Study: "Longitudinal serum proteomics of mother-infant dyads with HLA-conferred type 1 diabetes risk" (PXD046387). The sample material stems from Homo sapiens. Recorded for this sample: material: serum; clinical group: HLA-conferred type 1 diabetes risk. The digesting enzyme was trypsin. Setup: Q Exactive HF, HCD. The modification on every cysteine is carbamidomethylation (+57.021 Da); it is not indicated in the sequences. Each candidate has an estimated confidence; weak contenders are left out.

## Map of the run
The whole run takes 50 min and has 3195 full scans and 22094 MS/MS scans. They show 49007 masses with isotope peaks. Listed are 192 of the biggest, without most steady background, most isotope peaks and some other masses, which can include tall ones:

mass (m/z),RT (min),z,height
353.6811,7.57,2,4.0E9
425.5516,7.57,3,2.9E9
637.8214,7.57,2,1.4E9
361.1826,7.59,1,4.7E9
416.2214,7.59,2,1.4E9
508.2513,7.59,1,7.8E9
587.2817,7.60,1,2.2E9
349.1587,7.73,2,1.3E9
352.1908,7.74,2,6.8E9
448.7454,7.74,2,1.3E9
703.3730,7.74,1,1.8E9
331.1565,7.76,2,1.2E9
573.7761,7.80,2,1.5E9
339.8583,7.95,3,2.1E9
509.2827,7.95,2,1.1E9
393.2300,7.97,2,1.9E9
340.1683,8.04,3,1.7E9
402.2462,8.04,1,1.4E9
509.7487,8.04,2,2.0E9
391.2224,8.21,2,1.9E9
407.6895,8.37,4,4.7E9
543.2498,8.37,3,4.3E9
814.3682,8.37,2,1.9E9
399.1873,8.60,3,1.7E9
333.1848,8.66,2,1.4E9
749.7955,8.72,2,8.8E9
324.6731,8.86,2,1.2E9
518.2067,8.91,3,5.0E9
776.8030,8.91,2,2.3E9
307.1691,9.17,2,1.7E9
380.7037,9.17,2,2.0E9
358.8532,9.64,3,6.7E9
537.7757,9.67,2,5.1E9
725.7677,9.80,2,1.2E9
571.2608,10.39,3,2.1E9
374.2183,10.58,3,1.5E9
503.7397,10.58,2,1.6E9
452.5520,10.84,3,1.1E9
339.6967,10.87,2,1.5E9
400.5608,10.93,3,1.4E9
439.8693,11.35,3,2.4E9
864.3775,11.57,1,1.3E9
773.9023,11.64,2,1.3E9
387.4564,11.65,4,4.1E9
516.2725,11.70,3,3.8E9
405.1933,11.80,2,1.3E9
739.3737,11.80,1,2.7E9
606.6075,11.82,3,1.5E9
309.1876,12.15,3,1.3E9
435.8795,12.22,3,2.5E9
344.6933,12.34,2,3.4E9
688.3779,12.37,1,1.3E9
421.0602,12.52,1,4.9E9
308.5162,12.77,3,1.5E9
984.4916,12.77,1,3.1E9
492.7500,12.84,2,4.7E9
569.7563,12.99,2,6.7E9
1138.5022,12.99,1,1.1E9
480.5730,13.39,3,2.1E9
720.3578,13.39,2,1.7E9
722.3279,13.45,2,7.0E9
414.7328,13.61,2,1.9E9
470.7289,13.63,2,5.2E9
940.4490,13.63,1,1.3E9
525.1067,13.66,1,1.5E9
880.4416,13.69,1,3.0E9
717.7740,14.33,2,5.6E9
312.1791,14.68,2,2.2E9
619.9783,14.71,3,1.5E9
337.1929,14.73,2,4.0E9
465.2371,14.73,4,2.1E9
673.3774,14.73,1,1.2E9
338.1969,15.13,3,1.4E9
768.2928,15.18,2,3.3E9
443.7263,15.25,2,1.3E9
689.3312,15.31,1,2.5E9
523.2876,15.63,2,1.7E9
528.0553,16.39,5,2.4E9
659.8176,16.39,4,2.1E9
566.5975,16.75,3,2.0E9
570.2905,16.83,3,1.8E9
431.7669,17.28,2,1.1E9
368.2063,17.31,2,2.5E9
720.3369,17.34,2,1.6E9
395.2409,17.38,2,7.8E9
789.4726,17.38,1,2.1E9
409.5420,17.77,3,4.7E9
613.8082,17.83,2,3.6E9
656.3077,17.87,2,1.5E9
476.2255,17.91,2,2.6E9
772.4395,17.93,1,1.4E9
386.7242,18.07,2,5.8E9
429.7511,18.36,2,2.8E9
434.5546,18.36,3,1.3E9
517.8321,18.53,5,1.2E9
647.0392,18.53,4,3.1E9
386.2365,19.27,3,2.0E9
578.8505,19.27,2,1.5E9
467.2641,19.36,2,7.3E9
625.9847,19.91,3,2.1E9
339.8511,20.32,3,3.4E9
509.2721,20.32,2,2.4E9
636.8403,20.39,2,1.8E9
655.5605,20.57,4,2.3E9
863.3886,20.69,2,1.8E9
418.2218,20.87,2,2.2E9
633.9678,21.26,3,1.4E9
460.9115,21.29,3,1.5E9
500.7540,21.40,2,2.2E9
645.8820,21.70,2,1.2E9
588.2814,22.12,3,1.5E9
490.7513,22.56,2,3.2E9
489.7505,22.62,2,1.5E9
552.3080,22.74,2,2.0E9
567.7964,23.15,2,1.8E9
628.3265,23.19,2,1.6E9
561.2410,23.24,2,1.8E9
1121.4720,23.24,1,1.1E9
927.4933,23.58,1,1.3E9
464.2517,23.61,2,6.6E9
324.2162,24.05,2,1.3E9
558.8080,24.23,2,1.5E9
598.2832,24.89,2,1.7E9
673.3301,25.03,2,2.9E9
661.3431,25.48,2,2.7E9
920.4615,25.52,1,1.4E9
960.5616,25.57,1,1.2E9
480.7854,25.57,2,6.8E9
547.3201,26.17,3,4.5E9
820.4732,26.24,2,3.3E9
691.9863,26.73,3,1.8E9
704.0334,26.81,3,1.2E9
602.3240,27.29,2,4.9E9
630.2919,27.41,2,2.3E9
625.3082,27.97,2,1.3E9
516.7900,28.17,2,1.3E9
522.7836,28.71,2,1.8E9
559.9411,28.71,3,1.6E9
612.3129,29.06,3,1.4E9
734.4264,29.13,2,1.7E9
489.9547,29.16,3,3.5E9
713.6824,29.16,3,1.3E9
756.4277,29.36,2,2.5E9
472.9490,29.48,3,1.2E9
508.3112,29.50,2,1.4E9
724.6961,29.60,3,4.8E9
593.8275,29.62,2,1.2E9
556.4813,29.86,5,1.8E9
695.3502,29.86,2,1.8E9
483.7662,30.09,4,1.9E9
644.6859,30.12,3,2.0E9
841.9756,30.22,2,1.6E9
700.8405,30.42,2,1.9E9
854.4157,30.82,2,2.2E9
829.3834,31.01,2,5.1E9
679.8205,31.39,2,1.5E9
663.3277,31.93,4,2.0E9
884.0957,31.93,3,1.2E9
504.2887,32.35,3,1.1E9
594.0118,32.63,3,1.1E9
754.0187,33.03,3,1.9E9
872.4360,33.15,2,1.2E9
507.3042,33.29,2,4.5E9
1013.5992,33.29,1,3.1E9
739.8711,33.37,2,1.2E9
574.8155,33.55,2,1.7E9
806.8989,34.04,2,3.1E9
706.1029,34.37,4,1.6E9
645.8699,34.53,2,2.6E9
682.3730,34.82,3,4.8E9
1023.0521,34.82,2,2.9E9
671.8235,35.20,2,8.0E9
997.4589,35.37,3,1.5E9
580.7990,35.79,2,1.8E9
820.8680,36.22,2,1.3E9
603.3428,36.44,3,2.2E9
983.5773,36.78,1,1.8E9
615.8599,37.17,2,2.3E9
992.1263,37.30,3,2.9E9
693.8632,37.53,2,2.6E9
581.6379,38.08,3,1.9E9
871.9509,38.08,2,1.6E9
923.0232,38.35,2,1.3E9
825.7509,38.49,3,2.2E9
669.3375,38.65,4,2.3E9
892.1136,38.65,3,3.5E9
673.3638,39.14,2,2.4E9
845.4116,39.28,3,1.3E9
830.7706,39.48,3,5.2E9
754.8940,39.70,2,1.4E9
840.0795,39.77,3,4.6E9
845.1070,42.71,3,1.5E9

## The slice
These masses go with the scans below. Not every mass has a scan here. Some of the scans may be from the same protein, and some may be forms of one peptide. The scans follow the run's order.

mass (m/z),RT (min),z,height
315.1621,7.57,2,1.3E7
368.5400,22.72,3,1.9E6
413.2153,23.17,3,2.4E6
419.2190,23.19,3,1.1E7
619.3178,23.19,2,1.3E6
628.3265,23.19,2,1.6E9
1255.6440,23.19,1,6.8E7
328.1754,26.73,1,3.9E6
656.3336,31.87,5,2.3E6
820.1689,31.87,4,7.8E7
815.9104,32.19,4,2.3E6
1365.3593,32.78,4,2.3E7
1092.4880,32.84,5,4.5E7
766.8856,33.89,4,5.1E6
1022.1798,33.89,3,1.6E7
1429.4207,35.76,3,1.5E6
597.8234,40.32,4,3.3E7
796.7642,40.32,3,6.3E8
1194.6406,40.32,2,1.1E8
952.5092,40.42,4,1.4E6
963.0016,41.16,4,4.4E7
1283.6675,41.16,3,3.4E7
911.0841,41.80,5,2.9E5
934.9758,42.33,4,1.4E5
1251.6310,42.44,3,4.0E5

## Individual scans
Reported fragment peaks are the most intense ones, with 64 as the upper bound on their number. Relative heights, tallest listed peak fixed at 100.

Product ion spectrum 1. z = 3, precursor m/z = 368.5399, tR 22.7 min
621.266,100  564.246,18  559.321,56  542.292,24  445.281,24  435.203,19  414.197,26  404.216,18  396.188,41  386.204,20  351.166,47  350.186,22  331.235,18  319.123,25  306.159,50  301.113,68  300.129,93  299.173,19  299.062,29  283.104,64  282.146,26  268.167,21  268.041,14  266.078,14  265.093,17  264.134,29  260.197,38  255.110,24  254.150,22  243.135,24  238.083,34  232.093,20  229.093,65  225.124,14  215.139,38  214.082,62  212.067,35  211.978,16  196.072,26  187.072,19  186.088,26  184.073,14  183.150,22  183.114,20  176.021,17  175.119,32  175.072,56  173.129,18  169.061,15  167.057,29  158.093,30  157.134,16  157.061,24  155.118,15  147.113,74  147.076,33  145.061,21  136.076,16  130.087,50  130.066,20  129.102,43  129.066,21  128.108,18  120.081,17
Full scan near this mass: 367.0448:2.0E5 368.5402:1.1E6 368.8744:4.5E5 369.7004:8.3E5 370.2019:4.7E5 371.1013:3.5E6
Leading candidate: SSGSLLNNAIK, 99%
Identified fragments:
* 129.102 = y(1)-H2O
* 130.087 = y(1)-NH3
* 147.076 = a(2)
* 147.113 = y(1)
* 157.061 = b(2)-H2O
* 175.072 = b(2)
* 214.082 = b(3)-H2O
* 232.093 = b(3)
* 260.197 = y(2)
* 299.173 = int NAI
* 300.129 = int NNA
* 301.113 = b(4)-H2O
* 319.123 = b(4)
* 331.235 = y(3)
* 414.197 = b(5)-H2O
* 445.281 = y(4)
* 542.292 = y(5)-NH3
* 559.321 = y(5)

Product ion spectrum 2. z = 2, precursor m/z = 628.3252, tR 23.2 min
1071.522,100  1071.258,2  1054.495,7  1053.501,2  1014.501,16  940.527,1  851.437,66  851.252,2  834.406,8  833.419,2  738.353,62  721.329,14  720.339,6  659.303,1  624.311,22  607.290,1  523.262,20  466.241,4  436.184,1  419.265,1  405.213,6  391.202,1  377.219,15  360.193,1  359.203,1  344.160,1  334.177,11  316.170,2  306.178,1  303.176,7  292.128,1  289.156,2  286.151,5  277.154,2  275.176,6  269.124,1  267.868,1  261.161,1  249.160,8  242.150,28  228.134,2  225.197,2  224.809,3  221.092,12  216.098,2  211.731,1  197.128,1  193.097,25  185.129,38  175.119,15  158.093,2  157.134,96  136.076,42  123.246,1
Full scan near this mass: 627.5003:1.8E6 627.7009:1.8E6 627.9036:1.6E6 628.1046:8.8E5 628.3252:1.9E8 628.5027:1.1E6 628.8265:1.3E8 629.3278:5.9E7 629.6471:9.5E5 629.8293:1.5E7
Leading candidate: AIGYLNTGYQR, 99%
Identified fragments:
* 136.076 = imm. Y
* 157.134 = a(2)
* 158.093 = y(1)-NH3
* 175.119 = y(1)
* 185.129 = b(2)
* 193.097 = int GY-CO
* 216.098 = int NT
* 221.092 = int GY
* 228.134 = int LN
* 242.150 = b(3)
* 249.160 = int YL-CO
* 277.154 = int YL
* 286.151 = y(2)-NH3
* 292.128 = int YQ
* 303.176 = y(2)
* 334.177 = int IGY
* 377.219 = a(4)
* 405.213 = b(4)
* 436.184 = int NTGY
* 466.241 = y(3)
* 523.262 = y(4)
* 607.290 = y(5)-NH3
* 624.311 = y(5)
* 720.339 = y(6)-H2O
* 721.329 = y(6)-NH3
* 738.353 = y(6)
* 833.419 = y(7)-H2O
* 834.406 = y(7)-NH3
* 851.437 = y(7)
* 1014.501 = y(8)
* 1053.501 = y(9)-H2O
* 1054.495 = y(9)-NH3
* 1071.522 = y(9)

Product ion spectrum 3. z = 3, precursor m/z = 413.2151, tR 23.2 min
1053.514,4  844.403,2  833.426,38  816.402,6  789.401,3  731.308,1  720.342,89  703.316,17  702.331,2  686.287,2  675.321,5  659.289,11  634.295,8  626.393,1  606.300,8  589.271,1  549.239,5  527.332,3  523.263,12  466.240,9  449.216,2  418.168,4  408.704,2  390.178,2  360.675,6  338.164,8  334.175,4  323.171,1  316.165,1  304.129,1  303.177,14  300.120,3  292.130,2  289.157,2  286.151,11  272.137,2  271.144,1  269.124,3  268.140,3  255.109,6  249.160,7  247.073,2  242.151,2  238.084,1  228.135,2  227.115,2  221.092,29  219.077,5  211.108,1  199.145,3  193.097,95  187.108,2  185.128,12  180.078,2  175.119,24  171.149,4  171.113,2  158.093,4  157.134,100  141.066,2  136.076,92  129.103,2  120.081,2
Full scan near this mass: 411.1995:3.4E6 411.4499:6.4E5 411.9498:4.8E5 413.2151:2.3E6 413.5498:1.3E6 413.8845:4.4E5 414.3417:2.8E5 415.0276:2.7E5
Relative to scan 2, this peptide measures about 18.01 Da lighter. The peaks in common include scan 2's b(2), b(3), y(1), y(2), y(3) and y(4). Moved by the same mass: scan 2's y(5) to 606.300, y(6) to 720.342, y(7) to 833.426, y(9) to 1053.514.
Leading candidate: AIGYLNT[Dehydrated]GYQR, 90%
Identified fragments:
* 136.076 = imm. Y
* 141.066 = int T[Dehydrated]G
* 157.134 = a(2)
* 158.093 = y(1)-NH3
* 171.113 = int IG
* 175.119 = y(1)
* 185.128 = b(2)
* 193.097 = int GY-CO
* 221.092 = int GY
* 228.135 = int LN
* 242.151 = b(3)
* 255.109 = int NT[Dehydrated]G
* 286.151 = y(2)-NH3
* 292.130 = int YQ
* 303.177 = y(2)
* 304.129 = int T[Dehydrated]GY
* 334.175 = int IGY
* 360.675 = y(6)++
* 408.704 = y(7)-NH3++
* 449.216 = y(3)-NH3
* 466.240 = y(3)
* 523.263 = y(4)
* 589.271 = y(5)-NH3
* 606.300 = y(5)
* 702.331 = y(6)-H2O
* 703.316 = y(6)-NH3
* 720.342 = y(6)
* 816.402 = y(7)-NH3
* 833.426 = y(7)
* 1053.514 = y(9)

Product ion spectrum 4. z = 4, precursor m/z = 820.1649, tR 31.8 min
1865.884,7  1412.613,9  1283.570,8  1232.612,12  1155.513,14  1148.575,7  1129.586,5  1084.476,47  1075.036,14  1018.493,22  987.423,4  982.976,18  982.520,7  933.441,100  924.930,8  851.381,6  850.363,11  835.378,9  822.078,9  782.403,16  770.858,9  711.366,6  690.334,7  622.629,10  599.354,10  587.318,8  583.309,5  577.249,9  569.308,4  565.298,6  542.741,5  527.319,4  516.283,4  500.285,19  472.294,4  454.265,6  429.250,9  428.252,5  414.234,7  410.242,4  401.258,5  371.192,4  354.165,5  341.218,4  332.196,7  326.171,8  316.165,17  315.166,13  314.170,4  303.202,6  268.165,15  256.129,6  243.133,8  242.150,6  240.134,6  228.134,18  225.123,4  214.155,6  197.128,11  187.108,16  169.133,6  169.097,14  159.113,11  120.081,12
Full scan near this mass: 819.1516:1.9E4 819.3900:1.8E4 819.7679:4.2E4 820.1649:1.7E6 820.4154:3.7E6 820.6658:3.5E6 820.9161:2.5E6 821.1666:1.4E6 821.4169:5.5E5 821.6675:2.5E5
Leading candidate: VSVQLEASPAFLAVPVEKEQAPHCICANGR, 99%
Identified fragments:
* 120.081 = imm. F
* 159.113 = a(2)
* 169.097 = b(2)-H2O
* 169.133 = int VP-CO
* 187.108 = b(2)
* 197.128 = int VP
* 214.155 = int QL-CO
* 225.123 = int LE-H2O
* 228.134 = int VQ
* 242.150 = int QL
* 243.133 = int LE
* 256.129 = int ASP
* 268.165 = b(3)-H2O
* 314.170 = int LEA
* 315.166 = int SVQ
* 316.165 = int PAF
* 326.171 = int PVE
* 332.196 = int AFL
* 341.218 = int VQL
* 371.192 = int QLE
* 414.234 = b(4)
* 428.252 = int SVQL
* 429.250 = int PAFL
* 454.265 = int PVEK
* 500.285 = int PAFLA
* 527.319 = b(5)
* 542.741 = y(9)++
* 577.249 = y(5)
* 583.309 = int PVEKE
* 599.354 = int PAFLAV
* 622.629 = y(16)+++
* 690.334 = y(6)
* 711.366 = int PVEKEQ
* 770.858 = y(13)++
* 822.078 = y(22)+++
* 835.378 = y(14)++
* 850.363 = y(7)
* 924.930 = y(16)-NH3++
* 933.441 = y(16)++
* 982.520 = b(10)
* 982.976 = y(17)++
* 987.423 = y(8)
* 1018.493 = y(18)++
* 1075.036 = y(19)++
* 1084.476 = y(9)
* 1129.586 = b(11)
* 1148.575 = y(20)++
* 1155.513 = y(10)
* 1232.612 = y(22)++
* 1283.570 = y(11)
* 1412.613 = y(12)
* 1865.884 = y(16)

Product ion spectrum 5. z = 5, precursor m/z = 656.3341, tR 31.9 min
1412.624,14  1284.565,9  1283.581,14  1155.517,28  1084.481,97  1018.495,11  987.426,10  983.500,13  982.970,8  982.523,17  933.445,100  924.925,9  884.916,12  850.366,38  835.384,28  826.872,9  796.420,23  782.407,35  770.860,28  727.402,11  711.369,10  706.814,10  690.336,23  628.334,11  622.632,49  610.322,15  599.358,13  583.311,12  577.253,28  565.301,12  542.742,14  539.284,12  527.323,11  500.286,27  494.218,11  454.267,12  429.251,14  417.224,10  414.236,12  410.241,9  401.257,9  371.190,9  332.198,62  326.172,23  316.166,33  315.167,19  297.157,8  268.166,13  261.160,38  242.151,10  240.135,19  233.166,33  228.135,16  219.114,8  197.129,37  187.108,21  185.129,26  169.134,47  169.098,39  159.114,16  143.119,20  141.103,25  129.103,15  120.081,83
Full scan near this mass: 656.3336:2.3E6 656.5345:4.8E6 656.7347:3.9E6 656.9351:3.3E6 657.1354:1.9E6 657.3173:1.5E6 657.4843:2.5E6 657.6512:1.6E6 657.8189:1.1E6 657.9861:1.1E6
Same neutral mass as scan 4, in a different charge state and at about the same time. Shared peaks include that scan's y(11), y(12), y(13)++, y(14)++, y(16)++, y(16)+++, y(17)++ and y(18)++.
Leading candidate: VSVQLEASPAFLAVPVEKEQAPHCICANGR, 99%
Identified fragments:
* 120.081 = imm. F
* 159.114 = a(2)
* 169.098 = b(2)-H2O
* 169.134 = int VP-CO
* 185.129 = int LA
* 187.108 = b(2)
* 197.129 = int VP
* 219.114 = int AF
* 228.135 = int VQ
* 233.166 = int FL-CO
* 242.151 = int QL
* 261.160 = int FL
* 268.166 = b(3)-H2O
* 297.157 = int QAP
* 315.167 = int SVQ
* 316.166 = int PAF
* 326.172 = int PVE
* 332.198 = int AFL
* 414.236 = b(4)
* 417.224 = y(4)
* 429.251 = int PAFL
* 454.267 = int PVEK
* 494.218 = y(8)++
* 500.286 = int PAFLA
* 527.323 = b(5)
* 542.742 = y(9)++
* 577.253 = y(5)
* 583.311 = int PVEKE
* 599.358 = int PAFLAV
* 622.632 = y(16)+++
* 690.336 = y(6)
* 706.814 = y(12)++
* 711.369 = int PVEKEQ
* 727.402 = b(7)
* 770.860 = y(13)++
* 796.420 = b(8)-H2O
* 826.872 = y(14)-NH3++
* 835.384 = y(14)++
* 850.366 = y(7)
* 884.916 = y(15)++
* 924.925 = y(16)-NH3++
* 933.445 = y(16)++
* 982.523 = b(10)
* 982.970 = y(17)++
* 987.426 = y(8)
* 1018.495 = y(18)++
* 1084.481 = y(9)
* 1155.517 = y(10)
* 1283.581 = y(11)
* 1412.624 = y(12)

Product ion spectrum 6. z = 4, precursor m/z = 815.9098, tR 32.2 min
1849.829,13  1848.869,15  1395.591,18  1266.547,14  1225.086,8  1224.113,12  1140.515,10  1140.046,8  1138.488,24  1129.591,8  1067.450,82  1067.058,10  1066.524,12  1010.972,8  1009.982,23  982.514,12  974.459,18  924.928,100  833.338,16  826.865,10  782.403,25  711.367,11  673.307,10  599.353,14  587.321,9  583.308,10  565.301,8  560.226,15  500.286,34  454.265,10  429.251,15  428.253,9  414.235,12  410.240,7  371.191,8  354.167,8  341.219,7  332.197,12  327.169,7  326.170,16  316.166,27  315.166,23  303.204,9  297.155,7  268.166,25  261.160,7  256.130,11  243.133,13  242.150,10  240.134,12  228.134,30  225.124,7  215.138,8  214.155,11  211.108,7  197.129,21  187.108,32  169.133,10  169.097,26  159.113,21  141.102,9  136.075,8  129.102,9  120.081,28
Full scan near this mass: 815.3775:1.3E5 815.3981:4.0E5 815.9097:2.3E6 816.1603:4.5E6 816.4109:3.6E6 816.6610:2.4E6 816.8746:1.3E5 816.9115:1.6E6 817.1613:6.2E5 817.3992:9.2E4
Relative to scan 4, this peptide measures about 17.02 Da lighter. Shared peaks include that scan's b(2), b(4), b(10) and b(11). Moved by the same mass: scan 4's y(5) to 560.226, y(6) to 673.307, y(7) to 833.338, y(9) to 1067.450, y(10) to 1138.488.
Leading candidate: VSVQLEASPAFLAVPVEKEQAPHCICAN[Ammonia-loss]GR, 70%
Identified fragments:
* 120.081 = imm. F
* 159.113 = a(2)
* 169.097 = b(2)-H2O
* 169.133 = int VP-CO
* 187.108 = b(2)
* 197.129 = int VP
* 214.155 = int QL-CO
* 215.138 = int LE-CO
* 225.124 = int LE-H2O
* 228.134 = int VQ
* 242.150 = int QL
* 243.133 = int LE
* 256.130 = int ASP
* 261.160 = int FL
* 268.166 = b(3)-H2O
* 297.155 = int QAP
* 315.166 = int SVQ
* 316.166 = int PAF
* 326.170 = int PVE
* 327.169 = int ASPA
* 332.197 = int AFL
* 341.219 = int VQL
* 371.191 = int QLE
* 414.235 = b(4)
* 428.253 = int SVQL
* 429.251 = int PAFL
* 454.265 = int PVEK
* 500.286 = int PAFLA
* 560.226 = y(5)
* 583.308 = int PVEKE
* 599.353 = int PAFLAV
* 673.307 = y(6)
* 711.367 = int PVEKEQ
* 826.865 = y(14)++
* 833.338 = y(7)
* 924.928 = y(16)++
* 974.459 = y(17)++
* 982.514 = b(10)
* 1009.982 = y(18)++
* 1066.524 = y(19)++
* 1067.450 = y(9)
* 1129.591 = b(11)
* 1138.488 = y(10)
* 1140.046 = y(20)++
* 1224.113 = y(22)++
* 1266.547 = y(11)
* 1395.591 = y(12)
* 1848.869 = y(16)

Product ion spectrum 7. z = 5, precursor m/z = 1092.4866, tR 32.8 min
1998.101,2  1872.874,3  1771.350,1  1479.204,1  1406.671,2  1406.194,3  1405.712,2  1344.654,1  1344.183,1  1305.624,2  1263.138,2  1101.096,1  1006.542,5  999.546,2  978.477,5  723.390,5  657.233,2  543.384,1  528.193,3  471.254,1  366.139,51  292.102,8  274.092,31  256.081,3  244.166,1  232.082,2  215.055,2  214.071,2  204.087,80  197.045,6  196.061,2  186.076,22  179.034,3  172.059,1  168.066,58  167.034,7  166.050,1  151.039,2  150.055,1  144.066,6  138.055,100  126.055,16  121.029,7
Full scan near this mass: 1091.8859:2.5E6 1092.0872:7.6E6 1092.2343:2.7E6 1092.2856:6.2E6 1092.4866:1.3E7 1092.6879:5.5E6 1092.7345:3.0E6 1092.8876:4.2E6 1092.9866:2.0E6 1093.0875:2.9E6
Leading candidate: no reliable match

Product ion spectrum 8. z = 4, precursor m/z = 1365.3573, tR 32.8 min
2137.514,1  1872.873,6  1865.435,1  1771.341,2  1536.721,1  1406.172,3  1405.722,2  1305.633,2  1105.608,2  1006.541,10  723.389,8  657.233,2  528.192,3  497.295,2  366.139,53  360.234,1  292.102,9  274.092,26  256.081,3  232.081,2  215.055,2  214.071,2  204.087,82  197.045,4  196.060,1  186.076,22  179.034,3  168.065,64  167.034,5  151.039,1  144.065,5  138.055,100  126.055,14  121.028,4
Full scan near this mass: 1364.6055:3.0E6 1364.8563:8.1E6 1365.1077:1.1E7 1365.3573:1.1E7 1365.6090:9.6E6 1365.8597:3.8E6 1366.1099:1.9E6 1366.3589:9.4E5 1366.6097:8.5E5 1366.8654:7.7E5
Leading candidate: none found

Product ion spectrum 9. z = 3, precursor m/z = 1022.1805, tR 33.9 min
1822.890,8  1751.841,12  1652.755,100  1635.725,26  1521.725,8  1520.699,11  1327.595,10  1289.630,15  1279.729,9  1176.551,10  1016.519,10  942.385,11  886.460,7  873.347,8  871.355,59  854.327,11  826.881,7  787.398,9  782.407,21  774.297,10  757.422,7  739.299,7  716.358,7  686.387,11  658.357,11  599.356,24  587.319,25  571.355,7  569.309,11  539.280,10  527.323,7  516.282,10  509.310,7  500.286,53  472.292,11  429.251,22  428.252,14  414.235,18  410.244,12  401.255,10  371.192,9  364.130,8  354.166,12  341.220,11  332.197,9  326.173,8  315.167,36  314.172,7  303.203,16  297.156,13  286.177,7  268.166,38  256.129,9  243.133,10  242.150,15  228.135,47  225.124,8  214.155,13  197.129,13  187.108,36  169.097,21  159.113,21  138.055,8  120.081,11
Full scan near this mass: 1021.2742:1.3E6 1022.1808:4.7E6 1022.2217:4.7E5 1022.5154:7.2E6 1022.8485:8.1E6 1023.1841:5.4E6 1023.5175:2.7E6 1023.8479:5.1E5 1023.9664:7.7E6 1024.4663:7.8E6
Against scan 4, this peptide measures about 213.11 Da lighter. The peaks in common include scan 4's b(2), b(4) and b(5). Moved by the same mass: scan 4's y(5) to 364.130 (y(3) here), y(8) to 774.297 (y(6) here), y(9) to 871.355 (y(7) here), y(10) to 942.385 (y(8) here), y(16) to 1652.755 (y(14) here).
Leading candidate: VSVQLEASPAFLAVPVEKEQAPHCICAN, 90%
Identified fragments:
* 120.081 = imm. F
* 159.113 = a(2)
* 169.097 = b(2)-H2O
* 187.108 = b(2)
* 197.129 = int VP
* 214.155 = int QL-CO
* 225.124 = int LE-H2O
* 228.135 = int VQ
* 242.150 = int QL
* 243.133 = int LE
* 256.129 = int ASP
* 268.166 = b(3)-H2O
* 286.177 = b(3)
* 297.156 = int QAP
* 314.172 = int LEA
* 315.167 = int SVQ
* 326.173 = int PVE
* 332.197 = int AFL
* 341.220 = int VQL
* 364.130 = y(3)
* 371.192 = int QLE
* 414.235 = b(4)
* 428.252 = int SVQL
* 429.251 = int PAFL
* 500.286 = int PAFLA
* 509.310 = b(5)-H2O
* 527.323 = b(5)
* 599.356 = int PAFLAV
* 739.299 = int PHCICA
* 774.297 = y(6)
* 826.881 = y(14)++
* 854.327 = y(7)-NH3
* 871.355 = y(7)
* 942.385 = y(8)
* 1016.519 = prec-NH3+++
* 1327.595 = y(11)
* 1635.725 = y(14)-NH3
* 1652.755 = y(14)
* 1751.841 = y(15)

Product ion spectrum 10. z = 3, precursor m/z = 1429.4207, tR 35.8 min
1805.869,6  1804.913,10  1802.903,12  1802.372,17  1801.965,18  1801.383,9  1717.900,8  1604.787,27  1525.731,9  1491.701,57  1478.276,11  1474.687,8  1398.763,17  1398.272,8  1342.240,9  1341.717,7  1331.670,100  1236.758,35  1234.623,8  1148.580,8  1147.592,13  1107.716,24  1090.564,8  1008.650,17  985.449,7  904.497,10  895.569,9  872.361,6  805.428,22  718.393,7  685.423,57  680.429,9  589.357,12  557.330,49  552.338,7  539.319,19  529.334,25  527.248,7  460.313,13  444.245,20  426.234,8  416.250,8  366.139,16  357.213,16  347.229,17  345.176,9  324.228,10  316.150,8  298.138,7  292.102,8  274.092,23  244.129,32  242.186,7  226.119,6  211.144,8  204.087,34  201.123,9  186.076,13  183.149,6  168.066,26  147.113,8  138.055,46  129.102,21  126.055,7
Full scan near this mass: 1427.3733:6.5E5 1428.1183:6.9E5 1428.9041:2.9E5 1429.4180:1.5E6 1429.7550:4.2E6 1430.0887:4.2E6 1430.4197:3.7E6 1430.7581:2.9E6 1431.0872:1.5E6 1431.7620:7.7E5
Leading candidate: KDTVIKPLLVEPEGLEKETTFNSLLCPSGGEVSEELSLK, 99%
Identified fragments:
* 129.102 = y(1)-H2O
* 147.113 = y(1)
* 183.149 = int PL-CO
* 201.123 = int TV
* 211.144 = int PL
* 226.119 = b(2)-H2O
* 242.186 = y(2)-H2O
* 244.129 = b(2)
* 298.138 = int DTV-H2O
* 316.150 = int DTV
* 324.228 = int PLL
* 345.176 = b(3)
* 347.229 = y(3)
* 416.250 = a(4)
* 426.234 = b(4)-H2O
* 444.245 = b(4)
* 460.313 = y(4)
* 527.248 = int PSGGEV
* 529.334 = a(5)
* 539.319 = b(5)-H2O
* 552.338 = int PLLVE
* 557.330 = b(5)
* 589.357 = y(5)
* 685.423 = b(6)
* 718.393 = y(6)
* 805.428 = y(7)
* 895.569 = b(8)
* 904.497 = y(8)
* 1008.650 = b(9)
* 1090.564 = y(10)
* 1107.716 = b(10)
* 1147.592 = y(11)
* 1234.623 = y(12)
* 1236.758 = b(11)
* 1331.670 = y(13)
* 1341.717 = b(24)++
* 1398.272 = b(25)++
* 1398.763 = b(25)++ isotope
* 1474.687 = y(14)-NH3
* 1478.276 = b(26)++
* 1491.701 = y(14)
* 1525.731 = y(28)++
* 1604.787 = y(15)
* 1804.913 = y(17)

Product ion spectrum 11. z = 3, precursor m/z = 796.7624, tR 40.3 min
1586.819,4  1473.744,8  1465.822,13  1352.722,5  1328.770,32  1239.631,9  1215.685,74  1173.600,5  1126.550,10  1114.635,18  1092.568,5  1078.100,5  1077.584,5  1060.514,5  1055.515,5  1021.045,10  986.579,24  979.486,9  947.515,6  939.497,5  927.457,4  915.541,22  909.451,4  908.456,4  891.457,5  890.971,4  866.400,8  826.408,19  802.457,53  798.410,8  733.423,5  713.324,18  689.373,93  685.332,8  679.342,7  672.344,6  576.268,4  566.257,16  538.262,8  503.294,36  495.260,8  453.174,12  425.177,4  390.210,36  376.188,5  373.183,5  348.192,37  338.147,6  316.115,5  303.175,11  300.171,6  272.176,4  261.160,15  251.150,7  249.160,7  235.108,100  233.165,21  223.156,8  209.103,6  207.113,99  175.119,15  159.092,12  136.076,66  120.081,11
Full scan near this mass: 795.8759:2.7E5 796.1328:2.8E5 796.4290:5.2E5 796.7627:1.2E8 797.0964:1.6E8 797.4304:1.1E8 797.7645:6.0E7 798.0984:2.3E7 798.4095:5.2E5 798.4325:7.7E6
Leading candidate: AYIFIDEAHITQALIWLSQR, 99%
Identified fragments:
* 120.081 = imm. F
* 136.076 = imm. Y
* 159.092 = imm. W
* 175.119 = y(1)
* 207.113 = a(2)
* 209.103 = int AH
* 223.156 = int HI-CO
* 233.165 = int IF-CO
* 235.108 = b(2)
* 251.150 = int HI
* 261.160 = int IF
* 272.176 = int IW-CO
* 300.171 = int IW
* 303.175 = y(2)
* 316.115 = int DEA
* 338.147 = int EAH
* 348.192 = b(3)
* 373.183 = y(3)-NH3
* 376.188 = int FID
* 390.210 = y(3)
* 453.174 = int DEAH
* 495.260 = b(4)
* 503.294 = y(4)
* 672.344 = y(5)-NH3
* 689.373 = y(5)
* 733.423 = y(12)++
* 802.457 = y(6)
* 890.971 = y(15)++
* 915.541 = y(7)
* 947.515 = y(16)++
* 986.579 = y(8)
* 1021.045 = y(17)++
* 1060.514 = b(9)
* 1077.584 = y(18)++
* 1114.635 = y(9)
* 1173.600 = b(10)
* 1215.685 = y(10)
* 1328.770 = y(11)
* 1465.822 = y(12)
* 1473.744 = b(13)
* 1586.819 = b(14)

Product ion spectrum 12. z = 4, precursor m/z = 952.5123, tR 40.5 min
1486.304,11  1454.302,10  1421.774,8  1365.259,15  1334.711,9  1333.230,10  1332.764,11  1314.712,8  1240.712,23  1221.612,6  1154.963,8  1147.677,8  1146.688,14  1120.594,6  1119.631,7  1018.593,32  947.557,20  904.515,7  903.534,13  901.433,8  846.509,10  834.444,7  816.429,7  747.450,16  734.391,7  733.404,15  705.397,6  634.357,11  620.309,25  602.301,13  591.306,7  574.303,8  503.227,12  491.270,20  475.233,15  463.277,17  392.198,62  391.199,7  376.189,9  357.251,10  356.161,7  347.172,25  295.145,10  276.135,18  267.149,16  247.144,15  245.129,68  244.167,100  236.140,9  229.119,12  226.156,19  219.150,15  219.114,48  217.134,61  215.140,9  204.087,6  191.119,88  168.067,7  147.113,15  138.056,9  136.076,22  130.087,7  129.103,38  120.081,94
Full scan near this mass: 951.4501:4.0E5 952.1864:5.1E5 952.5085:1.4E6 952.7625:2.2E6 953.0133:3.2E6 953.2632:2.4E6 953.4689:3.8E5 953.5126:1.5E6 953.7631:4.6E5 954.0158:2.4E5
Leading candidate: AFQPFFVELTM[Oxidation]PYSVIRGEAFTLKATVLNYLPK, 90%
Identified fragments:
* 120.081 = imm. F
* 129.103 = y(1)-H2O
* 130.087 = y(1)-NH3
* 136.076 = imm. Y
* 147.113 = y(1)
* 191.119 = a(2)
* 215.140 = int LT
* 217.134 = int PF-CO
* 219.114 = b(2)
* 219.150 = int FV-CO
* 226.156 = y(2)-H2O
* 229.119 = int VE
* 244.167 = y(2)
* 245.129 = int PF
* 247.144 = int FV
* 267.149 = int FF-CO
* 276.135 = int FQ
* 295.145 = int FF
* 347.172 = b(3)
* 357.251 = y(3)
* 376.189 = int FVE
* 391.199 = int LNY
* 392.198 = int PFF
* 491.270 = int PFFV
* 620.309 = int PFFVE
* 634.357 = y(5)
* 747.450 = y(6)
* 846.509 = y(7)
* 947.557 = y(8)
* 1018.593 = y(9)
* 1146.688 = y(10)
* 1240.712 = y(22)++

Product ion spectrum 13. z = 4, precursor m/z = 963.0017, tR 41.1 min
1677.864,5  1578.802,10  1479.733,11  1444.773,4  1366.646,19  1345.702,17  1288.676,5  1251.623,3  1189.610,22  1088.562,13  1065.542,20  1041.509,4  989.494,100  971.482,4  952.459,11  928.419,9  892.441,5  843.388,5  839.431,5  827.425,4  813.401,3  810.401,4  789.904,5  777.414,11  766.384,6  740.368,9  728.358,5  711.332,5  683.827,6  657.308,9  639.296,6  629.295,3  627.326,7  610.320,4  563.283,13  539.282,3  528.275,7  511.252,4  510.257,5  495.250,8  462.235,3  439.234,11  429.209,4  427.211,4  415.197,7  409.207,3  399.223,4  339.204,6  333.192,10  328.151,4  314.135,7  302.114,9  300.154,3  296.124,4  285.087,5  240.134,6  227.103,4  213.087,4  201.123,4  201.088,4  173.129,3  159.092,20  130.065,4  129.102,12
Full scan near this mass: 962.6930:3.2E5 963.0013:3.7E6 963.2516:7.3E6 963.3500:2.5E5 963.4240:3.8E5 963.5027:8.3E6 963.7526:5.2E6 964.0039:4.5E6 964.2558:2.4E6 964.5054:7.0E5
Leading candidate: KYFPETWIWDLVVVNSAGVAEVGVTVPDTITEWK, 99%
Identified fragments:
* 129.102 = y(1)-H2O
* 159.092 = imm. W
* 173.129 = int VT-CO
* 201.088 = int AE
* 201.123 = int VT
* 213.087 = int PD
* 227.103 = int PE
* 296.124 = int PDT-H2O
* 300.154 = int VAE
* 302.114 = int WD
* 314.135 = int PDT
* 328.151 = int PET
* 333.192 = y(2)
* 399.223 = int VAEV
* 415.197 = int IWD
* 439.234 = b(3)
* 462.235 = y(3)
* 495.250 = y(8)++
* 563.283 = y(4)
* 657.308 = int PDTITE
* 683.827 = b(10)++
* 740.368 = b(11)++
* 766.384 = b(6)
* 777.414 = y(6)
* 789.904 = b(12)++
* 839.431 = b(13)++
* 892.441 = y(7)
* 952.459 = b(7)
* 971.482 = y(8)-H2O
* 989.494 = y(8)
* 1065.542 = b(8)
* 1088.562 = y(9)
* 1189.610 = y(10)
* 1251.623 = b(9)
* 1288.676 = y(11)
* 1345.702 = y(12)
* 1366.646 = b(10)
* 1444.773 = y(13)
* 1479.733 = b(11)
* 1578.802 = b(12)
* 1677.864 = b(13)

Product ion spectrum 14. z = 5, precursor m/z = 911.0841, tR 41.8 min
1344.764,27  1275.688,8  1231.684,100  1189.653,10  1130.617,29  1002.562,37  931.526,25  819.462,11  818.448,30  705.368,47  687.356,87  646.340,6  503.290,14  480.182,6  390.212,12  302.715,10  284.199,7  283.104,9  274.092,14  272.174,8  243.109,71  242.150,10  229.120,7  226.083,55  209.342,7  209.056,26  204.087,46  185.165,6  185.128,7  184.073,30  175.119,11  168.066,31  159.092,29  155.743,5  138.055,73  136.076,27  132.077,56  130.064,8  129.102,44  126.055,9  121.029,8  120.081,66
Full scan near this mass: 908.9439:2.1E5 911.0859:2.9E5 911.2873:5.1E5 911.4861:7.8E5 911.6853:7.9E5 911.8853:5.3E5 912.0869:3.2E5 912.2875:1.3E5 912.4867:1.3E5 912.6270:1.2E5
Leading candidate: NQGNTWLTAFVLKTFAQARAYIFIDEAHITQALIW[Oxidation]LSQR, 40%
Identified fragments:
* 120.081 = imm. F
* 136.076 = imm. Y
* 159.092 = imm. W
* 175.119 = y(1)
* 185.128 = int AL
* 226.083 = b(2)-NH3
* 229.120 = int ID
* 243.109 = b(2)
* 283.104 = b(3)-NH3
* 390.212 = y(3)
* 503.290 = y(4)
* 687.356 = y(5)-H2O
* 705.368 = y(5)
* 818.448 = y(6)
* 931.526 = y(7)
* 1002.562 = y(8)
* 1130.617 = y(9)
* 1231.684 = y(10)
* 1344.764 = y(11)

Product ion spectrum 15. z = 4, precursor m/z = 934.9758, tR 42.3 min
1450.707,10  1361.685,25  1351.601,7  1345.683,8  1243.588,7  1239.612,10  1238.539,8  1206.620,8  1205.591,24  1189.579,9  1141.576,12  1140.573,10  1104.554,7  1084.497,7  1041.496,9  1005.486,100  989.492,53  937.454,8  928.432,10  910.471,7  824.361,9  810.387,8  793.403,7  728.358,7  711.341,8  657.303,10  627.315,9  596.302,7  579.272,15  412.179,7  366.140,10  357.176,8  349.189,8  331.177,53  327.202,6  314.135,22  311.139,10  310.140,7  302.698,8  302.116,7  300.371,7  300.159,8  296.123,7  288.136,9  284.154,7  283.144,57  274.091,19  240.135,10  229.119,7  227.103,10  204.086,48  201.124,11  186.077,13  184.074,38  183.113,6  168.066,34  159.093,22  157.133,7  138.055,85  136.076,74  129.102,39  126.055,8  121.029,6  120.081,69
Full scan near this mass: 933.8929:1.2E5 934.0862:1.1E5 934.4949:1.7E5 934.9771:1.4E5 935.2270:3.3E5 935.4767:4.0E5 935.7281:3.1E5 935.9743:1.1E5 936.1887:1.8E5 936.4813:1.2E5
Leading candidate: YFPETWIWDLVVVNSAGVAEVGVTVPDTITEW[Oxidation]K, 40%
Identified fragments:
* 120.081 = imm. F
* 129.102 = y(1)-H2O
* 136.076 = imm. Y
* 159.093 = imm. W
* 283.144 = a(2)
* 296.123 = int PDT-H2O
* 311.139 = b(2)
* 314.135 = int PDT
* 331.177 = y(2)-H2O
* 349.189 = y(2)
* 357.176 = int GVAE
* 579.272 = y(4)
* 627.315 = int PETWI
* 657.303 = int PDTITE
* 793.403 = y(6)
* 824.361 = b(6)
* 937.454 = b(7)
* 1005.486 = y(8)
* 1104.554 = y(9)
* 1205.591 = y(10)
* 1238.539 = b(9)
* 1361.685 = y(12)
* 1450.707 = b(11)

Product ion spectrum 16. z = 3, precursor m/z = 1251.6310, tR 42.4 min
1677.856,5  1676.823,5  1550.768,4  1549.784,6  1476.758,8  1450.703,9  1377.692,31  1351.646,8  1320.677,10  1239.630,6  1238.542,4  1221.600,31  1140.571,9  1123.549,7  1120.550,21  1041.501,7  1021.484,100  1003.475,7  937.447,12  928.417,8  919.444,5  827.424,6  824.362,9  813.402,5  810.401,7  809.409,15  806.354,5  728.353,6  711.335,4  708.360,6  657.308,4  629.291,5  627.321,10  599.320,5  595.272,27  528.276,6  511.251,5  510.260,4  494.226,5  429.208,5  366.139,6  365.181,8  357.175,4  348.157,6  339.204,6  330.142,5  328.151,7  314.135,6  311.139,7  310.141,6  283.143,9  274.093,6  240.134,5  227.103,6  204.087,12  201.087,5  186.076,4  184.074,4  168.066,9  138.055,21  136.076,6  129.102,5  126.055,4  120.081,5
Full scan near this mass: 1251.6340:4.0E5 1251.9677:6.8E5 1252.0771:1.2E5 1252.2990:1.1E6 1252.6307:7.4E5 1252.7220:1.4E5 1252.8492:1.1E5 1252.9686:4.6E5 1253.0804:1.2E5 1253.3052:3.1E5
Leading candidate: YFPETWIWDLVVVNSAGVAEVGVTVPDTITEW[Dioxidation]K, 90%
Identified fragments:
* 120.081 = imm. F
* 129.102 = y(1)-H2O
* 136.076 = imm. Y
* 201.087 = int AE
* 227.103 = int PE
* 283.143 = a(2)
* 310.141 = int PET-H2O
* 311.139 = b(2)
* 314.135 = int PDT
* 328.151 = int PET
* 330.142 = int NSAG
* 348.157 = y(2)-NH3
* 357.175 = int GVAE
* 365.181 = y(2)
* 494.226 = y(3)
* 511.251 = y(8)++
* 595.272 = y(4)
* 657.308 = int PDTITE
* 708.360 = y(5)
* 806.354 = b(6)-H2O
* 809.409 = y(6)
* 824.362 = b(6)
* 919.444 = b(7)-H2O
* 937.447 = b(7)
* 1003.475 = y(8)-H2O
* 1021.484 = y(8)
* 1120.550 = y(9)
* 1221.600 = y(10)
* 1238.542 = b(9)
* 1320.677 = y(11)
* 1351.646 = b(10)
* 1377.692 = y(12)
* 1450.703 = b(11)
* 1476.758 = y(13)
* 1549.784 = b(12)
* 1676.823 = y(15)

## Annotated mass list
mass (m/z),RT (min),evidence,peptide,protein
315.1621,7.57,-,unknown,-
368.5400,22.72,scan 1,SSGSLLNNAIK,A2M (or a close relative)
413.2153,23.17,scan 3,AIGYLNT[Dehydrated]GYQR,A2M
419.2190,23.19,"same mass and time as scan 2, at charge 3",AIGYLNTGYQR,A2M
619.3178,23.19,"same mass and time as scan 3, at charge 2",AIGYLNT[Dehydrated]GYQR,A2M
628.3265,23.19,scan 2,AIGYLNTGYQR,A2M
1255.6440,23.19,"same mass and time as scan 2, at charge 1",AIGYLNTGYQR,A2M
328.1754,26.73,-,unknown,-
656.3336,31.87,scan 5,VSVQLEASPAFLAVPVEKEQAPHCICANGR,A2M
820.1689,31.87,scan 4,VSVQLEASPAFLAVPVEKEQAPHCICANGR,A2M
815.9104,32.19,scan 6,VSVQLEASPAFLAVPVEKEQAPHCICAN[Ammonia-loss]GR (uncertain),"A2M, if the peptide is right"
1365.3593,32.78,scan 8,unknown,-
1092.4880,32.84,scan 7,unknown,-
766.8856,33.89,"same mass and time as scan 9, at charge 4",VSVQLEASPAFLAVPVEKEQAPHCICAN,A2M
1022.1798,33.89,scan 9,VSVQLEASPAFLAVPVEKEQAPHCICAN,A2M
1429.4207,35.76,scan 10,KDTVIKPLLVEPEGLEKETTFNSLLCPSGGEVSEELSLK,A2M
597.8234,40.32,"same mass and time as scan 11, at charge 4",AYIFIDEAHITQALIWLSQR,A2M
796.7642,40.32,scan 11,AYIFIDEAHITQALIWLSQR,A2M
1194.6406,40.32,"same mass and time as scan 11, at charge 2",AYIFIDEAHITQALIWLSQR,A2M
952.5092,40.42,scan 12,AFQPFFVELTM[Oxidation]PYSVIRGEAFTLKATVLNYLPK,A2M
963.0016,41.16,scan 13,KYFPETWIWDLVVVNSAGVAEVGVTVPDTITEWK,A2M
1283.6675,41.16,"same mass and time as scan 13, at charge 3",KYFPETWIWDLVVVNSAGVAEVGVTVPDTITEWK,A2M
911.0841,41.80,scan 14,NQGNTWLTAFVLKTFAQARAYIFIDEAHITQALIW[Oxidation]LSQR (only a guess),"A2M, if the peptide is right"
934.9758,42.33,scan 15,YFPETWIWDLVVVNSAGVAEVGVTVPDTITEW[Oxidation]K (only a guess),"A2M, if the peptide is right"
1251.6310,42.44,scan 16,YFPETWIWDLVVVNSAGVAEVGVTVPDTITEW[Dioxidation]K,A2M

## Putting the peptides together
- Scans 1, 2, 3, 4, 5, 9, 10, 11, 12, 13 and 16: 9 peptides of Alpha-2-macroglobulin (A2M, P01023). These scans cover residues 733-766, 788-820, 824-853, 896-934, 1004-1014, 1054-1073 and 1082-1092 of its 1474 residues. 1 of the peptides could also come from a close relative. Scans 6, 14 and 15 may belong here too.